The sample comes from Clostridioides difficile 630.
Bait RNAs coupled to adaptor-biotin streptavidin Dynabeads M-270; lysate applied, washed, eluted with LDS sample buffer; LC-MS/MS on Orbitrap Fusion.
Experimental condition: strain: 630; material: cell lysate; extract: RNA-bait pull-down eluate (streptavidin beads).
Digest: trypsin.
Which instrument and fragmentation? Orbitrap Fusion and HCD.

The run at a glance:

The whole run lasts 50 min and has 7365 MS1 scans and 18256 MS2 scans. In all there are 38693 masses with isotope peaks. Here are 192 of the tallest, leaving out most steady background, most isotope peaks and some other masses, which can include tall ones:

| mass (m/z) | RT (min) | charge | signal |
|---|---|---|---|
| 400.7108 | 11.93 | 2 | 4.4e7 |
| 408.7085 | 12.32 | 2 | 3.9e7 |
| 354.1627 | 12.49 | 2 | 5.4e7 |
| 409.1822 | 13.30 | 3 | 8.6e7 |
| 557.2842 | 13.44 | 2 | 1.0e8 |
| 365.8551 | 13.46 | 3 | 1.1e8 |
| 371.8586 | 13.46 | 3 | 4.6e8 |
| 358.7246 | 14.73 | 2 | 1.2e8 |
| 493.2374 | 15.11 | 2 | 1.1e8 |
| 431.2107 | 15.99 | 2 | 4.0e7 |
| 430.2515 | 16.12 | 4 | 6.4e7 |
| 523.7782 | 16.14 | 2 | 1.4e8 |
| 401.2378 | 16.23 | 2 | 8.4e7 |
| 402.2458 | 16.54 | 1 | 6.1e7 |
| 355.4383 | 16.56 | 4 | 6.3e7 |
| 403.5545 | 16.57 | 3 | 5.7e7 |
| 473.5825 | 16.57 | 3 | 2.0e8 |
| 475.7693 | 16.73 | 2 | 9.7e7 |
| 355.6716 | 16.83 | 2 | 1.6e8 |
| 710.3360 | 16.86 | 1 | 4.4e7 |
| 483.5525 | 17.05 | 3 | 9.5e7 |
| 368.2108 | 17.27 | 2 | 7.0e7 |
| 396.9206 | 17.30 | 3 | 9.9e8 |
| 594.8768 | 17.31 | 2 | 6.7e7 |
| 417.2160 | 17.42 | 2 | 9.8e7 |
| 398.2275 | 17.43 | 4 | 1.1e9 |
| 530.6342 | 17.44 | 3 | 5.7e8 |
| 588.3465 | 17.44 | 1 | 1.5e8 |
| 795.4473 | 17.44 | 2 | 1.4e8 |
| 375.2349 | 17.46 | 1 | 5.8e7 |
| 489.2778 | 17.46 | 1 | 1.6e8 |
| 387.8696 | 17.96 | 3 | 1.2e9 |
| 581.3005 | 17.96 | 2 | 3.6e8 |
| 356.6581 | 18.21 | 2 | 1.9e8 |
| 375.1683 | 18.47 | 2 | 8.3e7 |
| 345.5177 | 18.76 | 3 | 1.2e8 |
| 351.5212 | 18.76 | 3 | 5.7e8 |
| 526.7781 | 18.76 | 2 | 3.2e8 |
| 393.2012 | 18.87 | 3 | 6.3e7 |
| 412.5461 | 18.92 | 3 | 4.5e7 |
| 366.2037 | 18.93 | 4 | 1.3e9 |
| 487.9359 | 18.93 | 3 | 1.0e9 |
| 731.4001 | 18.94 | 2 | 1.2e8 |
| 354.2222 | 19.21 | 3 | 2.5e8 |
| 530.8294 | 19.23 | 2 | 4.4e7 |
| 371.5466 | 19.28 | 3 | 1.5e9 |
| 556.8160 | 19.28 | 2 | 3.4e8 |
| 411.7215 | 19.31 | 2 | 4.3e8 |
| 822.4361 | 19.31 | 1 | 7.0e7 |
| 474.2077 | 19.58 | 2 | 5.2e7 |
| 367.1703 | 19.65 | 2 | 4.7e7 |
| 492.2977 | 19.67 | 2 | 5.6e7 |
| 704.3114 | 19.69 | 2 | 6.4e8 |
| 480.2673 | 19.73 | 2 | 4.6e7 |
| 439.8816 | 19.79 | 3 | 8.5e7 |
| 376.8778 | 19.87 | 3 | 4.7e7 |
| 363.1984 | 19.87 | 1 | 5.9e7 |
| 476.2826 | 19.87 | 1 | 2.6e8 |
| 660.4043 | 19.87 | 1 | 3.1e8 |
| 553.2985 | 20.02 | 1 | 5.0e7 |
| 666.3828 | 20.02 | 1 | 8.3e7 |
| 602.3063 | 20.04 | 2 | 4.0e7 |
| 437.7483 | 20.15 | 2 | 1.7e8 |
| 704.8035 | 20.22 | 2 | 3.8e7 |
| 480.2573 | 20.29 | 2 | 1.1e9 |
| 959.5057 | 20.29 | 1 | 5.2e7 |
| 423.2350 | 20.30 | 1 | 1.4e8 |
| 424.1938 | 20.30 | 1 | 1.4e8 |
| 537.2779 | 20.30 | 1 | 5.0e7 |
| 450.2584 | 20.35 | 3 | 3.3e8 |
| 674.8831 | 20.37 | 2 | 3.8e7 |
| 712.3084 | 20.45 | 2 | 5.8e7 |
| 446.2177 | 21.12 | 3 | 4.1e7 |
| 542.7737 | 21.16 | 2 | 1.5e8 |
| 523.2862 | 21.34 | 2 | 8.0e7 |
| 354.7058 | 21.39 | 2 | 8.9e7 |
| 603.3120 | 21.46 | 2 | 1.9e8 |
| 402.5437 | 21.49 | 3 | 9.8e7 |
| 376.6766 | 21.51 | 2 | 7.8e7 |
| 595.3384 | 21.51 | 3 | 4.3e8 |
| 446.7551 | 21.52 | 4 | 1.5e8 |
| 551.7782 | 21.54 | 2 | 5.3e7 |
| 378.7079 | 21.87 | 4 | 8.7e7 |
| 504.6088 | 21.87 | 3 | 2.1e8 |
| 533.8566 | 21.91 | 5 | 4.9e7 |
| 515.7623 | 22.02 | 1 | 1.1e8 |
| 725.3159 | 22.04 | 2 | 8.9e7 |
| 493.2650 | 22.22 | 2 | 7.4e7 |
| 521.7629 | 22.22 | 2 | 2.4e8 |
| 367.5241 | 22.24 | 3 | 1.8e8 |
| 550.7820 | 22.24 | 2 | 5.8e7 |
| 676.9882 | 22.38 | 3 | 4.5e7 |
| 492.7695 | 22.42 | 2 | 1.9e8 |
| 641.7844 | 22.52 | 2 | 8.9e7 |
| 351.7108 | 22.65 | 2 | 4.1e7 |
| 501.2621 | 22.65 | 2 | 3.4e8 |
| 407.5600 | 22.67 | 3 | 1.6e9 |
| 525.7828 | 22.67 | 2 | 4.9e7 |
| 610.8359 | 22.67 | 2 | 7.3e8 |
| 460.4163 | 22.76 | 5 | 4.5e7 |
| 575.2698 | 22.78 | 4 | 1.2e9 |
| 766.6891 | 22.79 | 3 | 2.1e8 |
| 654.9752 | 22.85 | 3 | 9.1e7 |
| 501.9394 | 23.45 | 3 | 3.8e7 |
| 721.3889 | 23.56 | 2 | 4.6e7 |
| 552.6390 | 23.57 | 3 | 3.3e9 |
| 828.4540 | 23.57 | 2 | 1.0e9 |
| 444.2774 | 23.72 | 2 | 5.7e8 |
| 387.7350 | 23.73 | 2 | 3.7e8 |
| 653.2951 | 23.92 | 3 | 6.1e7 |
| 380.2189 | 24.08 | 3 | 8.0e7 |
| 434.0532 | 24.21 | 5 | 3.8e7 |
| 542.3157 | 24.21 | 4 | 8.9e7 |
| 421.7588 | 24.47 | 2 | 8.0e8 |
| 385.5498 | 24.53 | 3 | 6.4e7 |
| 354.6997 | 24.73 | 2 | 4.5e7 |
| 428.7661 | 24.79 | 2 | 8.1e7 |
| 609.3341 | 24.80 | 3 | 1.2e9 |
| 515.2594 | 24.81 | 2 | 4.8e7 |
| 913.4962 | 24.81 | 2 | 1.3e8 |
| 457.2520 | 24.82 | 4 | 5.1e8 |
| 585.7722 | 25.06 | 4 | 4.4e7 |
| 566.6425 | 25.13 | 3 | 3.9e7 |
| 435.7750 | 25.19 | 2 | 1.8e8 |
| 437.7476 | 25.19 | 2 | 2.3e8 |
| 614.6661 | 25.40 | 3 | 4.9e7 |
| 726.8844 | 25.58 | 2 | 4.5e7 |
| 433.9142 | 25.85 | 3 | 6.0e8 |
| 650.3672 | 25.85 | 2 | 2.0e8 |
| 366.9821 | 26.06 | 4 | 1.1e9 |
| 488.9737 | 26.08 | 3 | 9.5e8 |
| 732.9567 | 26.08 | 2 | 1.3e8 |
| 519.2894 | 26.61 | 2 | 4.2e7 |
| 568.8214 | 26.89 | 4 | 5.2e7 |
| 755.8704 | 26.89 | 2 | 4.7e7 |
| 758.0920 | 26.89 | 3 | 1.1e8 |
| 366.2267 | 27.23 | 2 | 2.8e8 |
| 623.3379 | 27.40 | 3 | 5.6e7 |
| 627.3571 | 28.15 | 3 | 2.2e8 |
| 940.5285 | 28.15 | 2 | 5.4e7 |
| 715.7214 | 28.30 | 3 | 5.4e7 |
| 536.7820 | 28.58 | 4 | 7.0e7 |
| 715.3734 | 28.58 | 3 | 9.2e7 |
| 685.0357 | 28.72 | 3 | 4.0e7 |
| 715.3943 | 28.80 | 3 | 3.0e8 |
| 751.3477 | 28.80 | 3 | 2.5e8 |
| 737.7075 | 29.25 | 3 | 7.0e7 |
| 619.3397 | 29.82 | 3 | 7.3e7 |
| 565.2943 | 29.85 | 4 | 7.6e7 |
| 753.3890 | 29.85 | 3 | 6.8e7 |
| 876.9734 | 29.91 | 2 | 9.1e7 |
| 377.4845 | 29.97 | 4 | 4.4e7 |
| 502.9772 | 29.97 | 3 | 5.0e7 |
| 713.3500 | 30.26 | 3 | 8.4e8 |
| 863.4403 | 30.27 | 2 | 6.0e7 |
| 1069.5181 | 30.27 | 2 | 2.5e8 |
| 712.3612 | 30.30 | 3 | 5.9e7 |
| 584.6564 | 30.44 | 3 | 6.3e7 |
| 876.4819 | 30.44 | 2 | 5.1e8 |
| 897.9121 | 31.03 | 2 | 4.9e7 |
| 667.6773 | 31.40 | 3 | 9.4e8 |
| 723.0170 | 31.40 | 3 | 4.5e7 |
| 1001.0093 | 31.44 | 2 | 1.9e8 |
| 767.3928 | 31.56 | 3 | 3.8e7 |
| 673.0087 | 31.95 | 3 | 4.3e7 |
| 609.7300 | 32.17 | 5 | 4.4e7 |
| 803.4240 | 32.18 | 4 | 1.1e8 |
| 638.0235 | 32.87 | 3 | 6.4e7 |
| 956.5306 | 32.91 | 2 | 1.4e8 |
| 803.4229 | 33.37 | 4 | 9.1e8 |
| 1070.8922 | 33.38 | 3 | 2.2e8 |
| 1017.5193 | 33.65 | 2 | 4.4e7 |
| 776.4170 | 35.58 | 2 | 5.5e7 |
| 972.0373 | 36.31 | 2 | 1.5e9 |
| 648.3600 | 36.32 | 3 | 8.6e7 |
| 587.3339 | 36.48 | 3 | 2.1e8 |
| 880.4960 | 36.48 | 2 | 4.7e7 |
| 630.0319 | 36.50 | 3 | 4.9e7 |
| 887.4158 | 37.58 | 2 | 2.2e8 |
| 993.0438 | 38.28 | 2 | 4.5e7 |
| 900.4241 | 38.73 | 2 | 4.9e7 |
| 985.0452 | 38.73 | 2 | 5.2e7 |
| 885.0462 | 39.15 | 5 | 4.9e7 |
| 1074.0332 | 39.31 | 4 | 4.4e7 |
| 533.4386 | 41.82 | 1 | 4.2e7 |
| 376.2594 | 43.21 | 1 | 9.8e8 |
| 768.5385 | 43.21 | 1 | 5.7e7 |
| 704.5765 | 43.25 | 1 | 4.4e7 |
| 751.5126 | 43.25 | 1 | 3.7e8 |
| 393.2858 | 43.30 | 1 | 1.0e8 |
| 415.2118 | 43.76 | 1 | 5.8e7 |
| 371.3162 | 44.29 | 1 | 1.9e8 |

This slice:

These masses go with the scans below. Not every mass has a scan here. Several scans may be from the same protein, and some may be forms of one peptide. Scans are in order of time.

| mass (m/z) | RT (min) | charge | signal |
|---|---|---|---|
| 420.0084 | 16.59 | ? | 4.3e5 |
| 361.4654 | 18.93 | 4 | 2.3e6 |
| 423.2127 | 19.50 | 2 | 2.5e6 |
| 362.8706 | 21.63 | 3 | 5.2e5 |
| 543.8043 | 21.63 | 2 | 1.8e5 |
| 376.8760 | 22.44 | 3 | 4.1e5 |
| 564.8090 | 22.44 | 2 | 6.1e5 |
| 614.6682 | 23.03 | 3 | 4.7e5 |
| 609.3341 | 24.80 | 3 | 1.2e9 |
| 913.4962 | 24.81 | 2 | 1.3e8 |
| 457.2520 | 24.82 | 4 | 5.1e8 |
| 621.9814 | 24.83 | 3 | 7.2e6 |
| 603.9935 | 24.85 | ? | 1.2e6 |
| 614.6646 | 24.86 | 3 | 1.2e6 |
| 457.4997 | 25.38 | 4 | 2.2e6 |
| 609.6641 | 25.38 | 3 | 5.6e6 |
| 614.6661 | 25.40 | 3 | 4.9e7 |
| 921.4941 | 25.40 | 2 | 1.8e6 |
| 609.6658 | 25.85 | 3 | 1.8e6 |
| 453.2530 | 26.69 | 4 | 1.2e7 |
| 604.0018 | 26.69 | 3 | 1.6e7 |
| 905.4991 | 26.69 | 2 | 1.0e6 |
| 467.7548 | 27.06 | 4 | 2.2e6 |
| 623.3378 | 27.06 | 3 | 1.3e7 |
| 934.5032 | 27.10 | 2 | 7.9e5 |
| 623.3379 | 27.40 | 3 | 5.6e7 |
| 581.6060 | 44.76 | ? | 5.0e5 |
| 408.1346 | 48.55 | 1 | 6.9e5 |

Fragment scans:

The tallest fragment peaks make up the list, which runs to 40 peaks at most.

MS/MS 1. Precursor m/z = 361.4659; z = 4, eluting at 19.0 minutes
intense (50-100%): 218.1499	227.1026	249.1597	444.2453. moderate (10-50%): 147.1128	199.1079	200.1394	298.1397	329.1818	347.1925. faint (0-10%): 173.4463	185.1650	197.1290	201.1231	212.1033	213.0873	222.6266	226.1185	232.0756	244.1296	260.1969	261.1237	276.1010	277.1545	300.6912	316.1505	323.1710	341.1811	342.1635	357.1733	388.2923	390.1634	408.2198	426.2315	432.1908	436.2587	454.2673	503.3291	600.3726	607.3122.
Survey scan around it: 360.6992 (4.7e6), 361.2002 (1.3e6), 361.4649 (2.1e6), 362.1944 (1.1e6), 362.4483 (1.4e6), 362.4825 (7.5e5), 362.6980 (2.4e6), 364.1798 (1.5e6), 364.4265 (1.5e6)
What each peak is:
147.1128 → y1 +K
260.1969 → y2 +I
388.2923 → y3 +K
600.3726 → y5 +PD
300.6912 → y5++
185.1650 → a2
Sequence: IVKM(+15.99)QINPDKIK
Match probability: 90%
Source protein: Polyribonucleotide nucleotidyltransferase (pnp, Q18BI4)

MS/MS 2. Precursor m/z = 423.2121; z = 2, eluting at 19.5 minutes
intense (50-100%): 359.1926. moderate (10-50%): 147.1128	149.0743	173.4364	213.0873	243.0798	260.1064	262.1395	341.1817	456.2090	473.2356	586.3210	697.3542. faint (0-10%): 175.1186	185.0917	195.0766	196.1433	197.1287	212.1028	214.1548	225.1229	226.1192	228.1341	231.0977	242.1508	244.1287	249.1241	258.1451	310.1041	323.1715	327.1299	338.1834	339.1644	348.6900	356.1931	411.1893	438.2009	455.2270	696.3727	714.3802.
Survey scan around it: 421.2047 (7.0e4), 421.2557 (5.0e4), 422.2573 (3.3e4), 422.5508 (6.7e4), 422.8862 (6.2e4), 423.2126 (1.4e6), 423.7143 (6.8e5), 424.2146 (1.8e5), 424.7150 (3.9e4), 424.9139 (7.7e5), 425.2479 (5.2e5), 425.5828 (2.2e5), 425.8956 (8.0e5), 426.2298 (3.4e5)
What each peak is:
147.1128 → y1 +K
262.1395 → y2 +D
359.1926 → y3 +P
473.2356 → y4 +N
586.3210 → y5 +I
714.3802 → y6 +Q
260.1064 → b2 +MQ
244.1287 → y2-H2O
341.1817 → y3-H2O
455.2270 → y4-H2O
456.2090 → y4-NH3
696.3727 → y6-H2O
697.3542 → y6-NH3
348.6900 → y6-H2O++
243.0798 → b2-NH3
185.0917 → int(PD-CO)
212.1028 → int(NP)
213.0873 → int(PD)
214.1548 → int(QI-CO)
228.1341 → int(IN)
242.1508 → int(QI)
327.1299 → int(NPD)
356.1931 → int(QIN)
Sequence: MQINPDK
Match probability: 99%
Source protein: Polyribonucleotide nucleotidyltransferase (pnp, Q18BI4)

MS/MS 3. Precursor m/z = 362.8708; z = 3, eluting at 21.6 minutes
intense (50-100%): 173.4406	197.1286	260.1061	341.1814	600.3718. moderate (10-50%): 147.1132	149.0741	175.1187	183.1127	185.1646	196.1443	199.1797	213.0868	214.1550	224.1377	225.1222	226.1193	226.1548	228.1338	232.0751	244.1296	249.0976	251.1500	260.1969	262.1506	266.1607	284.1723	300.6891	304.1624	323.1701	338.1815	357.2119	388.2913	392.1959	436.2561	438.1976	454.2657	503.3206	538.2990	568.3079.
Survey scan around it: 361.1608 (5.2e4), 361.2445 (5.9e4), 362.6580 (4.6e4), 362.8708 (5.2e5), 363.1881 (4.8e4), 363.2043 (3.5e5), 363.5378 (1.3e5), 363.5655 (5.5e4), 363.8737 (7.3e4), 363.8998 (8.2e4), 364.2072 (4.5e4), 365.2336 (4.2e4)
Relative to scan 2, this peptide measures about 241.18 Da heavier. Recurring here: that scan's b2 and y1. Moved by the same mass: scan 2's y2 to 503.3206 (y4 here), y3 to 600.3718 (y5 here).
What each peak is:
147.1132 → y1 +K
260.1969 → y2 +I
388.2913 → y3 +K
503.3206 → y4 +D
600.3718 → y5 +P
300.6891 → y5++
260.1061 → b2 +MQ
341.1814 → int(PDK)
357.2119 → int(DKI)
454.2657 → int(PDKI)
Sequence: MQINPDKIK
Match probability: 95%
Source protein: Polyribonucleotide nucleotidyltransferase (pnp, Q18BI4)

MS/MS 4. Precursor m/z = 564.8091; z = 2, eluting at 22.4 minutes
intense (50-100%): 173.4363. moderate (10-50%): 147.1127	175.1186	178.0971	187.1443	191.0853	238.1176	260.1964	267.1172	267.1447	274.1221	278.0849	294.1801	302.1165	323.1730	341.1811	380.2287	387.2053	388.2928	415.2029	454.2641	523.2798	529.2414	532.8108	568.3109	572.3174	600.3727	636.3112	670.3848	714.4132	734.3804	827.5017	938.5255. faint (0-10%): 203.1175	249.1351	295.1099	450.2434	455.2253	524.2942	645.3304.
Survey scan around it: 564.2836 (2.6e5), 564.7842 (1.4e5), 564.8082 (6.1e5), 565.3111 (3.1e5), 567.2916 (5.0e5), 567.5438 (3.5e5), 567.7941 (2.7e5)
Against scan 3, the neutral mass is about 42.01 Da heavier. Recurring here: scan 3's y1, y2, y3 and y5. Moved by the same mass: that scan's b2 to 302.1165.
What each peak is:
147.1127 → y1 +K
260.1964 → y2 +I
388.2928 → y3 +K
600.3727 → y5 +PD
714.4132 → y6 +N
827.5017 → y7 +I
302.1165 → b2 +(+26.02)-M(+15.99)Q
415.2029 → b3 +I
529.2414 → b4 +N
938.5255 → y8-NH3
238.1176 → b2-CH4SO
274.1221 → a2
387.2053 → a3
532.8108 → parent-CH4SO++
341.1811 → int(PDK)
454.2641 → int(PDKI)
455.2253 → int(NPDK)
Sequence: (+26.02)-M(+15.99)QINPDKIK
Match probability: 90%
Source protein: Polyribonucleotide nucleotidyltransferase (pnp, Q18BI4)

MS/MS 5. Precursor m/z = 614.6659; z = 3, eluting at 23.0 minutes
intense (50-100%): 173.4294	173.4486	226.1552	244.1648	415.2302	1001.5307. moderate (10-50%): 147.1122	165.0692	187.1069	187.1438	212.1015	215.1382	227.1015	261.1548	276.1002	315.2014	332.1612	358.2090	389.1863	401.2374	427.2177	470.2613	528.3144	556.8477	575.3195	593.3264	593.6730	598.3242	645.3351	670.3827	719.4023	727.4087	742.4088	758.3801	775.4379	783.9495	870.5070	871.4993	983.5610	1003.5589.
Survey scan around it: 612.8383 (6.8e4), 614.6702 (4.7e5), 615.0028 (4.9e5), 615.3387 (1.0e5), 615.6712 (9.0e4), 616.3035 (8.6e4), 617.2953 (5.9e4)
What each peak is:
147.1122 → y1 +K
261.1548 → y3 +GG
358.2090 → y4 +P
415.2302 → y5 +G
528.3144 → y6 +I
742.4088 → y8 +DV
870.5070 → y9 +K
670.3827 → y13++
727.4087 → y14++ +N
783.9495 → y15++ +I
276.1002 → b2 +M(+15.99)Q
389.1863 → b3 +I
187.1069 → y2-NH3
775.4379 → y15-NH3++
212.1015 → b2-CH4SO
470.2613 → int(P(+15.99)DKI)
Sequence: M(+15.99)QINP(+15.99)DKIKDVIGPGGK
Match probability: 70%
Source protein: Polyribonucleotide nucleotidyltransferase (pnp, Q18BI4), if the peptide is right

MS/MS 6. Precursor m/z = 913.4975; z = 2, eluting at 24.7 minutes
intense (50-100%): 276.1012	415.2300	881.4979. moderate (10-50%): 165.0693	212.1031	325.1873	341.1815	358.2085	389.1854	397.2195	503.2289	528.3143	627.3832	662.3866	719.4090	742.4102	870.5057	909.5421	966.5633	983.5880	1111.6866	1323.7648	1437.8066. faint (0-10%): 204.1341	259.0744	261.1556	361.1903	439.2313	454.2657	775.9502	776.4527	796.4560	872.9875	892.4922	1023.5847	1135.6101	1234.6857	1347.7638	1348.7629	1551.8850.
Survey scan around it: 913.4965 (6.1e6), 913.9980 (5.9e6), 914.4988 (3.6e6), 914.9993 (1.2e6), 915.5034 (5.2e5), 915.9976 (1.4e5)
What each peak is:
204.1341 → y2 +GK
261.1556 → y3 +G
358.2085 → y4 +P
415.2300 → y5 +G
528.3143 → y6 +I
627.3832 → y7 +V
742.4102 → y8 +D
870.5057 → y9 +K
983.5880 → y10 +I
1111.6866 → y11 +K
1323.7648 → y13 +PD
662.3866 → y13++
1437.8066 → y14 +N
719.4090 → y14++
775.9502 → y15++ +I
276.1012 → b2 +M(+15.99)Q
389.1854 → b3 +I
503.2289 → b4 +N
341.1815 → y4-NH3
966.5633 → y10-NH3
212.1031 → b2-CH4SO
259.0744 → b2-NH3
325.1873 → b3-CH4SO
439.2313 → b4-CH4SO
892.4922 → b8-CH4SO
1135.6101 → b10-CH4SO
1234.6857 → b11-CH4SO
1347.7638 → b12-CH4SO
361.1903 → a3
881.4979 → parent-CH4SO++
454.2657 → int(PDKI)
776.4527 → y15++ M+1
1348.7629 → b12-CH4SO M+1
Sequence: M(+15.99)QINPDKIKDVIGPGGK
Match probability: 99%
Source protein: Polyribonucleotide nucleotidyltransferase (pnp, Q18BI4)

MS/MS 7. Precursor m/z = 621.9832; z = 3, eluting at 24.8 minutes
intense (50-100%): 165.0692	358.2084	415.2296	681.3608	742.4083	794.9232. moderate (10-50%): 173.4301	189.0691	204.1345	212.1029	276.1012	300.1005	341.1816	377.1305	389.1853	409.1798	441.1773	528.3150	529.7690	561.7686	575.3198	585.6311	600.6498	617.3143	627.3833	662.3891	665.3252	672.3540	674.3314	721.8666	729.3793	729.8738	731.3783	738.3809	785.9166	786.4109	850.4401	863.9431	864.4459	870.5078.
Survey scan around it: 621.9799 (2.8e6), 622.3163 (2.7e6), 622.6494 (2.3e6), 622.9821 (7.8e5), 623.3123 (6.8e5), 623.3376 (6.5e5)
Relative to scan 6, this peptide measures about 37.95 Da heavier. Recurring here: scan 6's b3, y2, y4, y5, y6, y7, y8 and y9. Shifted by that mass, divided by the ion's charge: that scan's y13++ to 681.3608, y14++ to 738.3809, y15++ to 794.9232.
What each peak is:
204.1345 → y2 +GK
358.2084 → y4 +PG
415.2296 → y5 +G
528.3150 → y6 +I
627.3833 → y7 +V
742.4083 → y8 +D
870.5078 → y9 +K
681.3608 → y13++
738.3809 → y14++ +N
794.9232 → y15++ +I
276.1012 → b2 +M(+15.99)Q
389.1853 → b3 +I
441.1773 → b7++
561.7686 → b9++ +IK
341.1816 → y4-NH3
672.3540 → y13-H2O++
729.3793 → y14-H2O++
729.8738 → y14-NH3++
785.9166 → y15-H2O++
786.4109 → y15-NH3++
850.4401 → y16-NH3++
212.1029 → b2-CH4SO
600.6498 → parent-CH4SO+++
Sequence: M(+15.99)QINPDKIKDVIGPGGK with a calcium ion in place of two protons (+37.947 Da) (unlocalised)
Match probability: 90%
Source protein: Polyribonucleotide nucleotidyltransferase (pnp, Q18BI4)

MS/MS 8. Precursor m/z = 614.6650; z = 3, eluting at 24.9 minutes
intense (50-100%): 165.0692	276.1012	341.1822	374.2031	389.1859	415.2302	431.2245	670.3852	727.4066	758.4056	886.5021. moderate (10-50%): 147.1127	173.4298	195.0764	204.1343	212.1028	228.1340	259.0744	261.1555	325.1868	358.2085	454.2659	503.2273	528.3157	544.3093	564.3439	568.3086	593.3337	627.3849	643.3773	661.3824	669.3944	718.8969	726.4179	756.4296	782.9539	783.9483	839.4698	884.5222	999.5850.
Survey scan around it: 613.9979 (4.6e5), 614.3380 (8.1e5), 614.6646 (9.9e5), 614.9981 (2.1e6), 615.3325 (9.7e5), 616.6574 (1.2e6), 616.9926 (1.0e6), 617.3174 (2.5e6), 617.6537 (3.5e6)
Against scan 6, this peptide measures about 15.99 Da heavier. The peaks in common include that scan's b2, b3, b4, y2 and y3. Shifted by that mass: scan 6's y4 to 374.2031, y5 to 431.2245, y6 to 544.3093, y7 to 643.3773, y8 to 758.4056.
What each peak is:
147.1127 → y1 +K
204.1343 → y2 +G
261.1555 → y3 +G
374.2031 → y4 +P(+15.99)
431.2245 → y5 +G
544.3093 → y6 +I
643.3773 → y7 +V
758.4056 → y8 +D
886.5021 → y9 +K
999.5850 → y10 +I
564.3439 → y11++ +K
670.3852 → y13++ +PD
727.4066 → y14++ +N
783.9483 → y15++ +I
276.1012 → b2 +M(+15.99)Q
389.1859 → b3 +I
503.2273 → b4 +N
661.3824 → y13-H2O++
718.8969 → y14-NH3++
839.4698 → y16-NH3++
212.1028 → b2-CH4SO
259.0744 → b2-NH3
325.1868 → b3-CH4SO
593.3337 → parent-CH4SO+++
228.1340 → int(IN)
341.1822 → int(PDK)
454.2659 → int(PDKI)
Sequence: M(+15.99)QINPDKIKDVIGP(+15.99)GGK
Match probability: 70%
Source protein: Polyribonucleotide nucleotidyltransferase (pnp, Q18BI4), if the peptide is right

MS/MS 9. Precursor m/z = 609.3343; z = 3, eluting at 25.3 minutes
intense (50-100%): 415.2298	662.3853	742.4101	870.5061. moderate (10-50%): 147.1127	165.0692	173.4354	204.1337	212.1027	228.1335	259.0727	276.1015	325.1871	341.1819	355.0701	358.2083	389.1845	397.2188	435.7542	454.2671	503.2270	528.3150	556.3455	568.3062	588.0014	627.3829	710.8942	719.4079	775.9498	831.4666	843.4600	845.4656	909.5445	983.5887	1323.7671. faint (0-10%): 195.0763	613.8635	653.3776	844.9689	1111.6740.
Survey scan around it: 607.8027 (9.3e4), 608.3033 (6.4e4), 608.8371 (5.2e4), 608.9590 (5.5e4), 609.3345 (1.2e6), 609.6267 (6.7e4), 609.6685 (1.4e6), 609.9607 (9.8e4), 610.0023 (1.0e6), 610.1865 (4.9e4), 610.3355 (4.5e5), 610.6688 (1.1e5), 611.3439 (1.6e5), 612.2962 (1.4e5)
The same neutral mass as scan 6, in a different charge state. The peaks in common include that scan's y8, y9, y10, y11, y13, y13++, y14++ and y15++.
What each peak is:
147.1127 → y1 +K
204.1337 → y2 +G
358.2083 → y4 +PG
415.2298 → y5 +G
528.3150 → y6 +I
627.3829 → y7 +V
742.4101 → y8 +D
870.5061 → y9 +K
435.7542 → y9++
983.5887 → y10 +I
1111.6740 → y11 +K
556.3455 → y11++
613.8635 → y12++ +D
1323.7671 → y13 +P
662.3853 → y13++
719.4079 → y14++ +N
775.9498 → y15++ +I
276.1015 → b2 +M(+15.99)Q
389.1845 → b3 +I
503.2270 → b4 +N
341.1819 → y4-NH3
653.3776 → y13-H2O++
710.8942 → y14-NH3++
831.4666 → y16-NH3++
212.1027 → b2-CH4SO
259.0727 → b2-NH3
325.1871 → b3-CH4SO
588.0014 → parent-CH4SO+++
228.1335 → int(IN)
454.2671 → int(PDKI)
Sequence: M(+15.99)QINPDKIKDVIGPGGK
Match probability: 99%
Source protein: Polyribonucleotide nucleotidyltransferase (pnp, Q18BI4)

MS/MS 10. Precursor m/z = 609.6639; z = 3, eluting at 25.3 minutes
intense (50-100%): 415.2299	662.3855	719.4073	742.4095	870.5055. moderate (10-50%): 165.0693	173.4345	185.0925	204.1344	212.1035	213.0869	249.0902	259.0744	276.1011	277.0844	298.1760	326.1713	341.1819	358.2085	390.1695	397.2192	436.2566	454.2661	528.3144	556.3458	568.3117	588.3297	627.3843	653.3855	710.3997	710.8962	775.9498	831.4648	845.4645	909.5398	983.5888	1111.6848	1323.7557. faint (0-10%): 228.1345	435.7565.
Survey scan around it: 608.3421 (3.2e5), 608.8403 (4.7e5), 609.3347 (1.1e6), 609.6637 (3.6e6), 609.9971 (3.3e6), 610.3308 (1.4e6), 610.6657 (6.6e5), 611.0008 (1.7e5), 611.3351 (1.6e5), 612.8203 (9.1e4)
Against scan 9, this peptide measures about 0.99 Da heavier. The peaks in common include that scan's y9++, y10, y11, y11++, y13, y13++, y14++ and y15++. Shifted by that mass: that scan's b2 to 277.0844, b3 to 390.1695.
What each peak is:
204.1344 → y2 +GK
358.2085 → y4 +PG
415.2299 → y5 +G
528.3144 → y6 +I
627.3843 → y7 +V
742.4095 → y8 +D
870.5055 → y9 +K
435.7565 → y9++
983.5888 → y10 +I
1111.6848 → y11 +K
556.3458 → y11++
1323.7557 → y13 +PD
662.3855 → y13++
719.4073 → y14++ +N
775.9498 → y15++ +I
277.0844 → b2 +M(+15.99)Q(+0.98)
390.1695 → b3 +I
341.1819 → y4-NH3
653.3855 → y13-H2O++
710.3997 → y14-H2O++
710.8962 → y14-NH3++
831.4648 → y16-H2O++
213.0869 → b2-CH4SO
259.0744 → b2-H2O
326.1713 → b3-CH4SO
249.0902 → a2
588.3297 → parent-CH4SO+++
212.1035 → int(NP)
228.1345 → int(IN)
454.2661 → int(PDKI)
436.2566 → y9++ M+1
Sequence: M(+15.99)Q(+0.98)INPDKIKDVIGPGGK
Match probability: 65%
Alternatives: M(+15.99)QINPDKIKDVIGPGGK as its M+1 isotope, probability 30%
A deamidated peptide is hard to tell from a heavier isotope of the unmodified one.
Source protein: Polyribonucleotide nucleotidyltransferase (pnp, Q18BI4)

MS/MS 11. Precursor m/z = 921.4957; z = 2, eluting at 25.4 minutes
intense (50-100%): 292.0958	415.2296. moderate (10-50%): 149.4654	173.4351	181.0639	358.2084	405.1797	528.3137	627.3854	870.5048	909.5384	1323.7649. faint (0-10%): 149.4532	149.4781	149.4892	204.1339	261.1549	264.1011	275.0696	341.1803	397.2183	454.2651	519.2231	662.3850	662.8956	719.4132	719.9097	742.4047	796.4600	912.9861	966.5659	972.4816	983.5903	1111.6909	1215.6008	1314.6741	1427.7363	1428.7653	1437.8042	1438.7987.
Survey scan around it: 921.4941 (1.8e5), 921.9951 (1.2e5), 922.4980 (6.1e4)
Against scan 9, the neutral mass is about 16.00 Da heavier. The peaks in common include scan 9's y7, y8, y9, y10, y11, y13, y13++ and y14++. Moved by the same mass: scan 9's b2 to 292.0958, b3 to 405.1797, b4 to 519.2231.
What each peak is:
204.1339 → y2 +GK
261.1549 → y3 +G
358.2084 → y4 +P
415.2296 → y5 +G
528.3137 → y6 +I
627.3854 → y7 +V
742.4047 → y8 +D
870.5048 → y9 +K
983.5903 → y10 +I
1111.6909 → y11 +K
1323.7649 → y13 +PD
662.3850 → y13++
1437.8042 → y14 +N
719.4132 → y14++
292.0958 → b2 +M(+31.99)Q
405.1797 → b3 +I
519.2231 → b4 +N
972.4816 → b8
1215.6008 → b10 +KD
1314.6741 → b11 +V
341.1803 → y4-NH3
966.5659 → y10-NH3
275.0696 → b2-NH3
264.1011 → a2
912.9861 → parent-NH3++
454.2651 → int(PDKI)
719.9097 → y14++ M+1
1438.7987 → y14 M+1
Sequence: M(+31.99)QINPDKIKDVIGPGGK
Match probability: 85%
Source protein: Polyribonucleotide nucleotidyltransferase (pnp, Q18BI4)

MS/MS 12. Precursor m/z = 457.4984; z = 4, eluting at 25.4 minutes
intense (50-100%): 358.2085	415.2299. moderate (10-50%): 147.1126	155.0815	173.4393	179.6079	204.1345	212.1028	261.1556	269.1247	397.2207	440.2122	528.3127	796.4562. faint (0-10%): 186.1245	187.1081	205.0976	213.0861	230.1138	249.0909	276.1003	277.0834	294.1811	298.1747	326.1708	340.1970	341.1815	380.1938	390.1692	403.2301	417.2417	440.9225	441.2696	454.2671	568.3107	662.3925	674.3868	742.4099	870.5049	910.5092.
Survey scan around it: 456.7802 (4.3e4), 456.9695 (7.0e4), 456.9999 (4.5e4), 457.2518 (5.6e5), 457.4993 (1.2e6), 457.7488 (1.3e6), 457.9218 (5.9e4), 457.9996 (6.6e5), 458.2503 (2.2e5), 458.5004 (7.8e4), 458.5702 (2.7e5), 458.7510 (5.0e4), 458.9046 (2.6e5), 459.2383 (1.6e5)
Relative to scan 9, the neutral mass is about 0.98 Da heavier. Recurring here: that scan's y1, y2, y4, y5, y6, y8 and y9. Moved by the same mass: scan 9's b2 to 277.0834, b3 to 390.1692.
What each peak is:
147.1126 → y1 +K
204.1345 → y2 +G
261.1556 → y3 +G
358.2085 → y4 +P
179.6079 → y4++
415.2299 → y5 +G
528.3127 → y6 +I
742.4099 → y8 +DV
870.5049 → y9 +K
277.0834 → b2 +M(+15.99)Q(+0.98)
390.1692 → b3 +I
186.1245 → y2-H2O
187.1081 → y2-NH3
340.1970 → y4-H2O
341.1815 → y4-NH3
213.0861 → b2-CH4SO
326.1708 → b3-CH4SO
440.2122 → b4-CH4SO
249.0909 → a2
155.0815 → int(GP)
212.1028 → int(NP)
269.1247 → int(GPGG)
454.2671 → int(PDKI)
Sequence: M(+15.99)Q(+0.98)INPDKIKDVIGPGGK
Match probability: 65%
Alternatives: M(+15.99)QIN(+0.98)PDKIKDVIGPGGK, probability 30%
The fragments leave the site open.
Source protein: Polyribonucleotide nucleotidyltransferase (pnp, Q18BI4)

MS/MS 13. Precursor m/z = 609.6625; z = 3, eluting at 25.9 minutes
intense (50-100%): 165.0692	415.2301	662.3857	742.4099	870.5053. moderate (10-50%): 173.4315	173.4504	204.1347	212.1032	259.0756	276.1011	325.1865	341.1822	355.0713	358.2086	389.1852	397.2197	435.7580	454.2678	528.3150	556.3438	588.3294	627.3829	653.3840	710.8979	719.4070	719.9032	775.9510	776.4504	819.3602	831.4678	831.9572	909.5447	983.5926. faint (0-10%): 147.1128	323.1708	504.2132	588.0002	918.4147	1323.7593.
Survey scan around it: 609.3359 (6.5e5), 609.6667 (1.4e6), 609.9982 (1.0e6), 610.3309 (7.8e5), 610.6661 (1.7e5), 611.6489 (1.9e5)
Relative to scan 9, this peptide measures about 0.98 Da heavier. Shared peaks include that scan's y7, y8, y9, y9++, y10, y11++, y13 and y13++. Moved by the same mass, divided by the ion's charge: that scan's b4 to 504.2132, y14++ to 719.9032.
What each peak is:
147.1128 → y1 +K
204.1347 → y2 +G
358.2086 → y4 +PG
415.2301 → y5 +G
528.3150 → y6 +I
627.3829 → y7 +V
742.4099 → y8 +D
870.5053 → y9 +K
435.7580 → y9++
983.5926 → y10 +I
556.3438 → y11++ +K
1323.7593 → y13 +PD
662.3857 → y13++
719.9032 → y14++ +N(+0.98)
276.1011 → b2 +M(+15.99)Q
389.1852 → b3 +I
504.2132 → b4 +N(+0.98)
341.1822 → y4-NH3
653.3840 → y13-H2O++
710.8979 → y14-H2O++
831.4678 → y16-H2O++
831.9572 → y16-NH3++
212.1032 → b2-CH4SO
259.0756 → b2-NH3
325.1865 → b3-CH4SO
588.3294 → parent-CH4SO+++
454.2678 → int(PDKI)
Sequence: M(+15.99)QIN(+0.98)PDKIKDVIGPGGK
Match probability: 95%
Source protein: Polyribonucleotide nucleotidyltransferase (pnp, Q18BI4)

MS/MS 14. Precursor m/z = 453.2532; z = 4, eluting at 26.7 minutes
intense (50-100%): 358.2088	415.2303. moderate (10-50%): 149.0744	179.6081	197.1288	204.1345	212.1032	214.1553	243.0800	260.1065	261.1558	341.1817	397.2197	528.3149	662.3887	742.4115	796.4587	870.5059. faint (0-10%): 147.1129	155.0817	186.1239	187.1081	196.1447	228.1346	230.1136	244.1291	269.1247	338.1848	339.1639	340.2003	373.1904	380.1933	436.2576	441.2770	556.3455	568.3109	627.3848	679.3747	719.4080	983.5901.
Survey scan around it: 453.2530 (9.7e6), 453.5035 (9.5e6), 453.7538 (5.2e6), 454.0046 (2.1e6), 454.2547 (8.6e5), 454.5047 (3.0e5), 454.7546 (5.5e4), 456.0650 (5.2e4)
Compared with scan 6, this peptide measures about 16.00 Da lighter. The peaks in common include scan 6's y5, y6, y7, y8, y9, y10, y13++ and y14++. Moved by the same mass: scan 6's b2 to 260.1065, b3 to 373.1904.
What each peak is:
147.1129 → y1 +K
204.1345 → y2 +G
261.1558 → y3 +G
358.2088 → y4 +P
179.6081 → y4++
415.2303 → y5 +G
528.3149 → y6 +I
627.3848 → y7 +V
742.4115 → y8 +D
870.5059 → y9 +K
983.5901 → y10 +I
556.3455 → y11++ +K
662.3887 → y13++ +PD
719.4080 → y14++ +N
260.1065 → b2 +MQ
373.1904 → b3 +I
186.1239 → y2-H2O
187.1081 → y2-NH3
244.1291 → y3-NH3
340.2003 → y4-H2O
341.1817 → y4-NH3
243.0800 → b2-NH3
155.0817 → int(GP)
212.1032 → int(NP)
228.1346 → int(IN)
269.1247 → int(GPGG)
Sequence: MQINPDKIKDVIGPGGK
Match probability: 99%
Source protein: Polyribonucleotide nucleotidyltransferase (pnp, Q18BI4)

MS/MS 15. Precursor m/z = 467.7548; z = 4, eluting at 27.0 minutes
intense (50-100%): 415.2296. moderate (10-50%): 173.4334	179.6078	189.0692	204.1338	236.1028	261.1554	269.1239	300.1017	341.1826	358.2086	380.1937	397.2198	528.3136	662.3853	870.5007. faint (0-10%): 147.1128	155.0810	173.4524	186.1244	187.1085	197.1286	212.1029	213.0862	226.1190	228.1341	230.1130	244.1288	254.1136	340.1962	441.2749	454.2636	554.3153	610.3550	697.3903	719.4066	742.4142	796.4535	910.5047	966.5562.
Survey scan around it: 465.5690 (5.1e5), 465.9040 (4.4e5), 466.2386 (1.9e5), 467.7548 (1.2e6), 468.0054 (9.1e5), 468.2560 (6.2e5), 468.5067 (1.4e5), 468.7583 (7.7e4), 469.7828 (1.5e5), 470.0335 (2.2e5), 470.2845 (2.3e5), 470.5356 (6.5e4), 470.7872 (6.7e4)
Compared with scan 9, the neutral mass is about 42.01 Da heavier. The peaks in common include that scan's y2, y4, y5, y6, y8, y9, y13++ and y14++.
What each peak is:
147.1128 → y1 +K
204.1338 → y2 +G
261.1554 → y3 +G
358.2086 → y4 +P
179.6078 → y4++
415.2296 → y5 +G
528.3136 → y6 +I
742.4142 → y8 +DV
870.5007 → y9 +K
662.3853 → y13++
719.4066 → y14++ +N
186.1244 → y2-H2O
187.1085 → y2-NH3
244.1288 → y3-NH3
340.1962 → y4-H2O
341.1826 → y4-NH3
610.3550 → y7-NH3
966.5562 → y10-NH3
254.1136 → b2-CH4SO
300.1017 → b2-H2O
155.0810 → int(GP)
212.1029 → int(NP)
213.0862 → int(PD)
228.1341 → int(IN)
269.1239 → int(GPGG)
454.2636 → int(PDKI)
697.3903 → int(PDKIKD)
Sequence: (+42.01)-M(+15.99)QINPDKIKDVIGPGGK
Match probability: 90%
Source protein: Polyribonucleotide nucleotidyltransferase (pnp, Q18BI4)

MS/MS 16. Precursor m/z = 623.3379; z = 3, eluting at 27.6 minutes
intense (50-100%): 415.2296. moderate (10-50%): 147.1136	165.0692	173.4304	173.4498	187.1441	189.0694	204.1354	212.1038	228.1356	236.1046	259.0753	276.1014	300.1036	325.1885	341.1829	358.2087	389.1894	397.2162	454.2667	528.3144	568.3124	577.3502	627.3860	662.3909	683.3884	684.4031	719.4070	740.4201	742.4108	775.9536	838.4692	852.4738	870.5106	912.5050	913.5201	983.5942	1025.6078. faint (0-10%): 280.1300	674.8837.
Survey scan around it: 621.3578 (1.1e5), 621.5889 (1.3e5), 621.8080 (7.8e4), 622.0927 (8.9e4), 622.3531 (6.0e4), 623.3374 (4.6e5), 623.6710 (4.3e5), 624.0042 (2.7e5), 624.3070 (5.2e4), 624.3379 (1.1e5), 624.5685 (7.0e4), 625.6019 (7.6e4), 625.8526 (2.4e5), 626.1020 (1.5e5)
The same neutral mass as scan 15, at another charge. A modification may sit on another residue here, which would move the fragments between the two sites. Shared peaks include that scan's y1, y2, y4, y5, y6, y8 and y9.
What each peak is:
147.1136 → y1 +K
204.1354 → y2 +G
358.2087 → y4 +PG
415.2296 → y5 +G
528.3144 → y6 +I
627.3860 → y7 +V
742.4108 → y8 +D
870.5106 → y9 +K
983.5942 → y10 +I
577.3502 → y11++ +K(+42.01)
683.3884 → y13++ +PD
740.4201 → y14++ +N
276.1014 → b2 +M(+15.99)Q
389.1894 → b3 +I
341.1829 → y4-NH3
674.8837 → y13-NH3++
852.4738 → y16-NH3++
212.1038 → b2-CH4SO
259.0753 → b2-NH3
325.1885 → b3-CH4SO
228.1356 → int(IN)
Sequence: M(+15.99)QINPDK(+42.01)IKDVIGPGGK
Match probability: 65%
Alternatives: M(+15.99)QINPDKIK(+42.01)DVIGPGGK, probability 20%
The fragments leave the site open.
Source protein: Polyribonucleotide nucleotidyltransferase (pnp, Q18BI4)

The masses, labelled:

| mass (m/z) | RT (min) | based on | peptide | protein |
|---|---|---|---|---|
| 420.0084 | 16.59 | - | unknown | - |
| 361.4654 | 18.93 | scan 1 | IVKM(+15.99)QINPDKIK | pnp |
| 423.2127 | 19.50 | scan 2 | MQINPDK | pnp |
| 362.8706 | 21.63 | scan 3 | MQINPDKIK | pnp |
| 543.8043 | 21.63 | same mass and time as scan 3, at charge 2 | MQINPDKIK | pnp |
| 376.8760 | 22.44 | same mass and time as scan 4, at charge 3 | (+26.02)-M(+15.99)QINPDKIK | pnp |
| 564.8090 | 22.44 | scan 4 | (+26.02)-M(+15.99)QINPDKIK | pnp |
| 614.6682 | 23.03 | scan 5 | M(+15.99)QINP(+15.99)DKIKDVIGPGGK (uncertain) | pnp, if the peptide is right |
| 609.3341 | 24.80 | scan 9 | M(+15.99)QINPDKIKDVIGPGGK | pnp |
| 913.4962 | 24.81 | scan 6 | M(+15.99)QINPDKIKDVIGPGGK | pnp |
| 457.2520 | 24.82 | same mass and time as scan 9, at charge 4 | M(+15.99)QINPDKIKDVIGPGGK | pnp |
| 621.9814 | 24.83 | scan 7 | M(+15.99)QINPDKIKDVIGPGGK + a calcium ion in place of two protons (+37.947 Da) (site open) | pnp |
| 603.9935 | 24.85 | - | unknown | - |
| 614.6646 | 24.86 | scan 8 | M(+15.99)QINPDKIKDVIGP(+15.99)GGK (uncertain) | pnp, if the peptide is right |
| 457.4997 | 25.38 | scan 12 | M(+15.99)Q(+0.98)INPDKIKDVIGPGGK (site uncertain) | pnp |
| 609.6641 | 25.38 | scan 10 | M(+15.99)Q(+0.98)INPDKIKDVIGPGGK (uncertain) | pnp |
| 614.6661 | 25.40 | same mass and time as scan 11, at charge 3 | M(+31.99)QINPDKIKDVIGPGGK | pnp |
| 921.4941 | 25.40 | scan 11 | M(+31.99)QINPDKIKDVIGPGGK | pnp |
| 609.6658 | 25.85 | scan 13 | M(+15.99)QIN(+0.98)PDKIKDVIGPGGK | pnp |
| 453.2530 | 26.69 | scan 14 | MQINPDKIKDVIGPGGK | pnp |
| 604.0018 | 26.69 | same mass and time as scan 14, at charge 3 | MQINPDKIKDVIGPGGK | pnp |
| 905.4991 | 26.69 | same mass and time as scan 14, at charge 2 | MQINPDKIKDVIGPGGK | pnp |
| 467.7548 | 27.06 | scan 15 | (+42.01)-M(+15.99)QINPDKIKDVIGPGGK | pnp |
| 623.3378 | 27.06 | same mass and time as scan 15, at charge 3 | (+42.01)-M(+15.99)QINPDKIKDVIGPGGK | pnp |
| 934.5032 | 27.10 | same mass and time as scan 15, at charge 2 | (+42.01)-M(+15.99)QINPDKIKDVIGPGGK | pnp |
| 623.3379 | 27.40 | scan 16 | M(+15.99)QINPDK(+42.01)IKDVIGPGGK (site uncertain) | pnp |
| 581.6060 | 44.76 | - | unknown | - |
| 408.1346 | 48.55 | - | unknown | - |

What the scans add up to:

- Scans 1, 2, 3, 4, 6, 7, 9, 10, 11, 12, 13, 14, 15 and 16: 4 peptides of Polyribonucleotide nucleotidyltransferase (pnp, Q18BI4). These scans cover residues 557-576 of its 703 residues. Scans 5 and 8 may belong here too.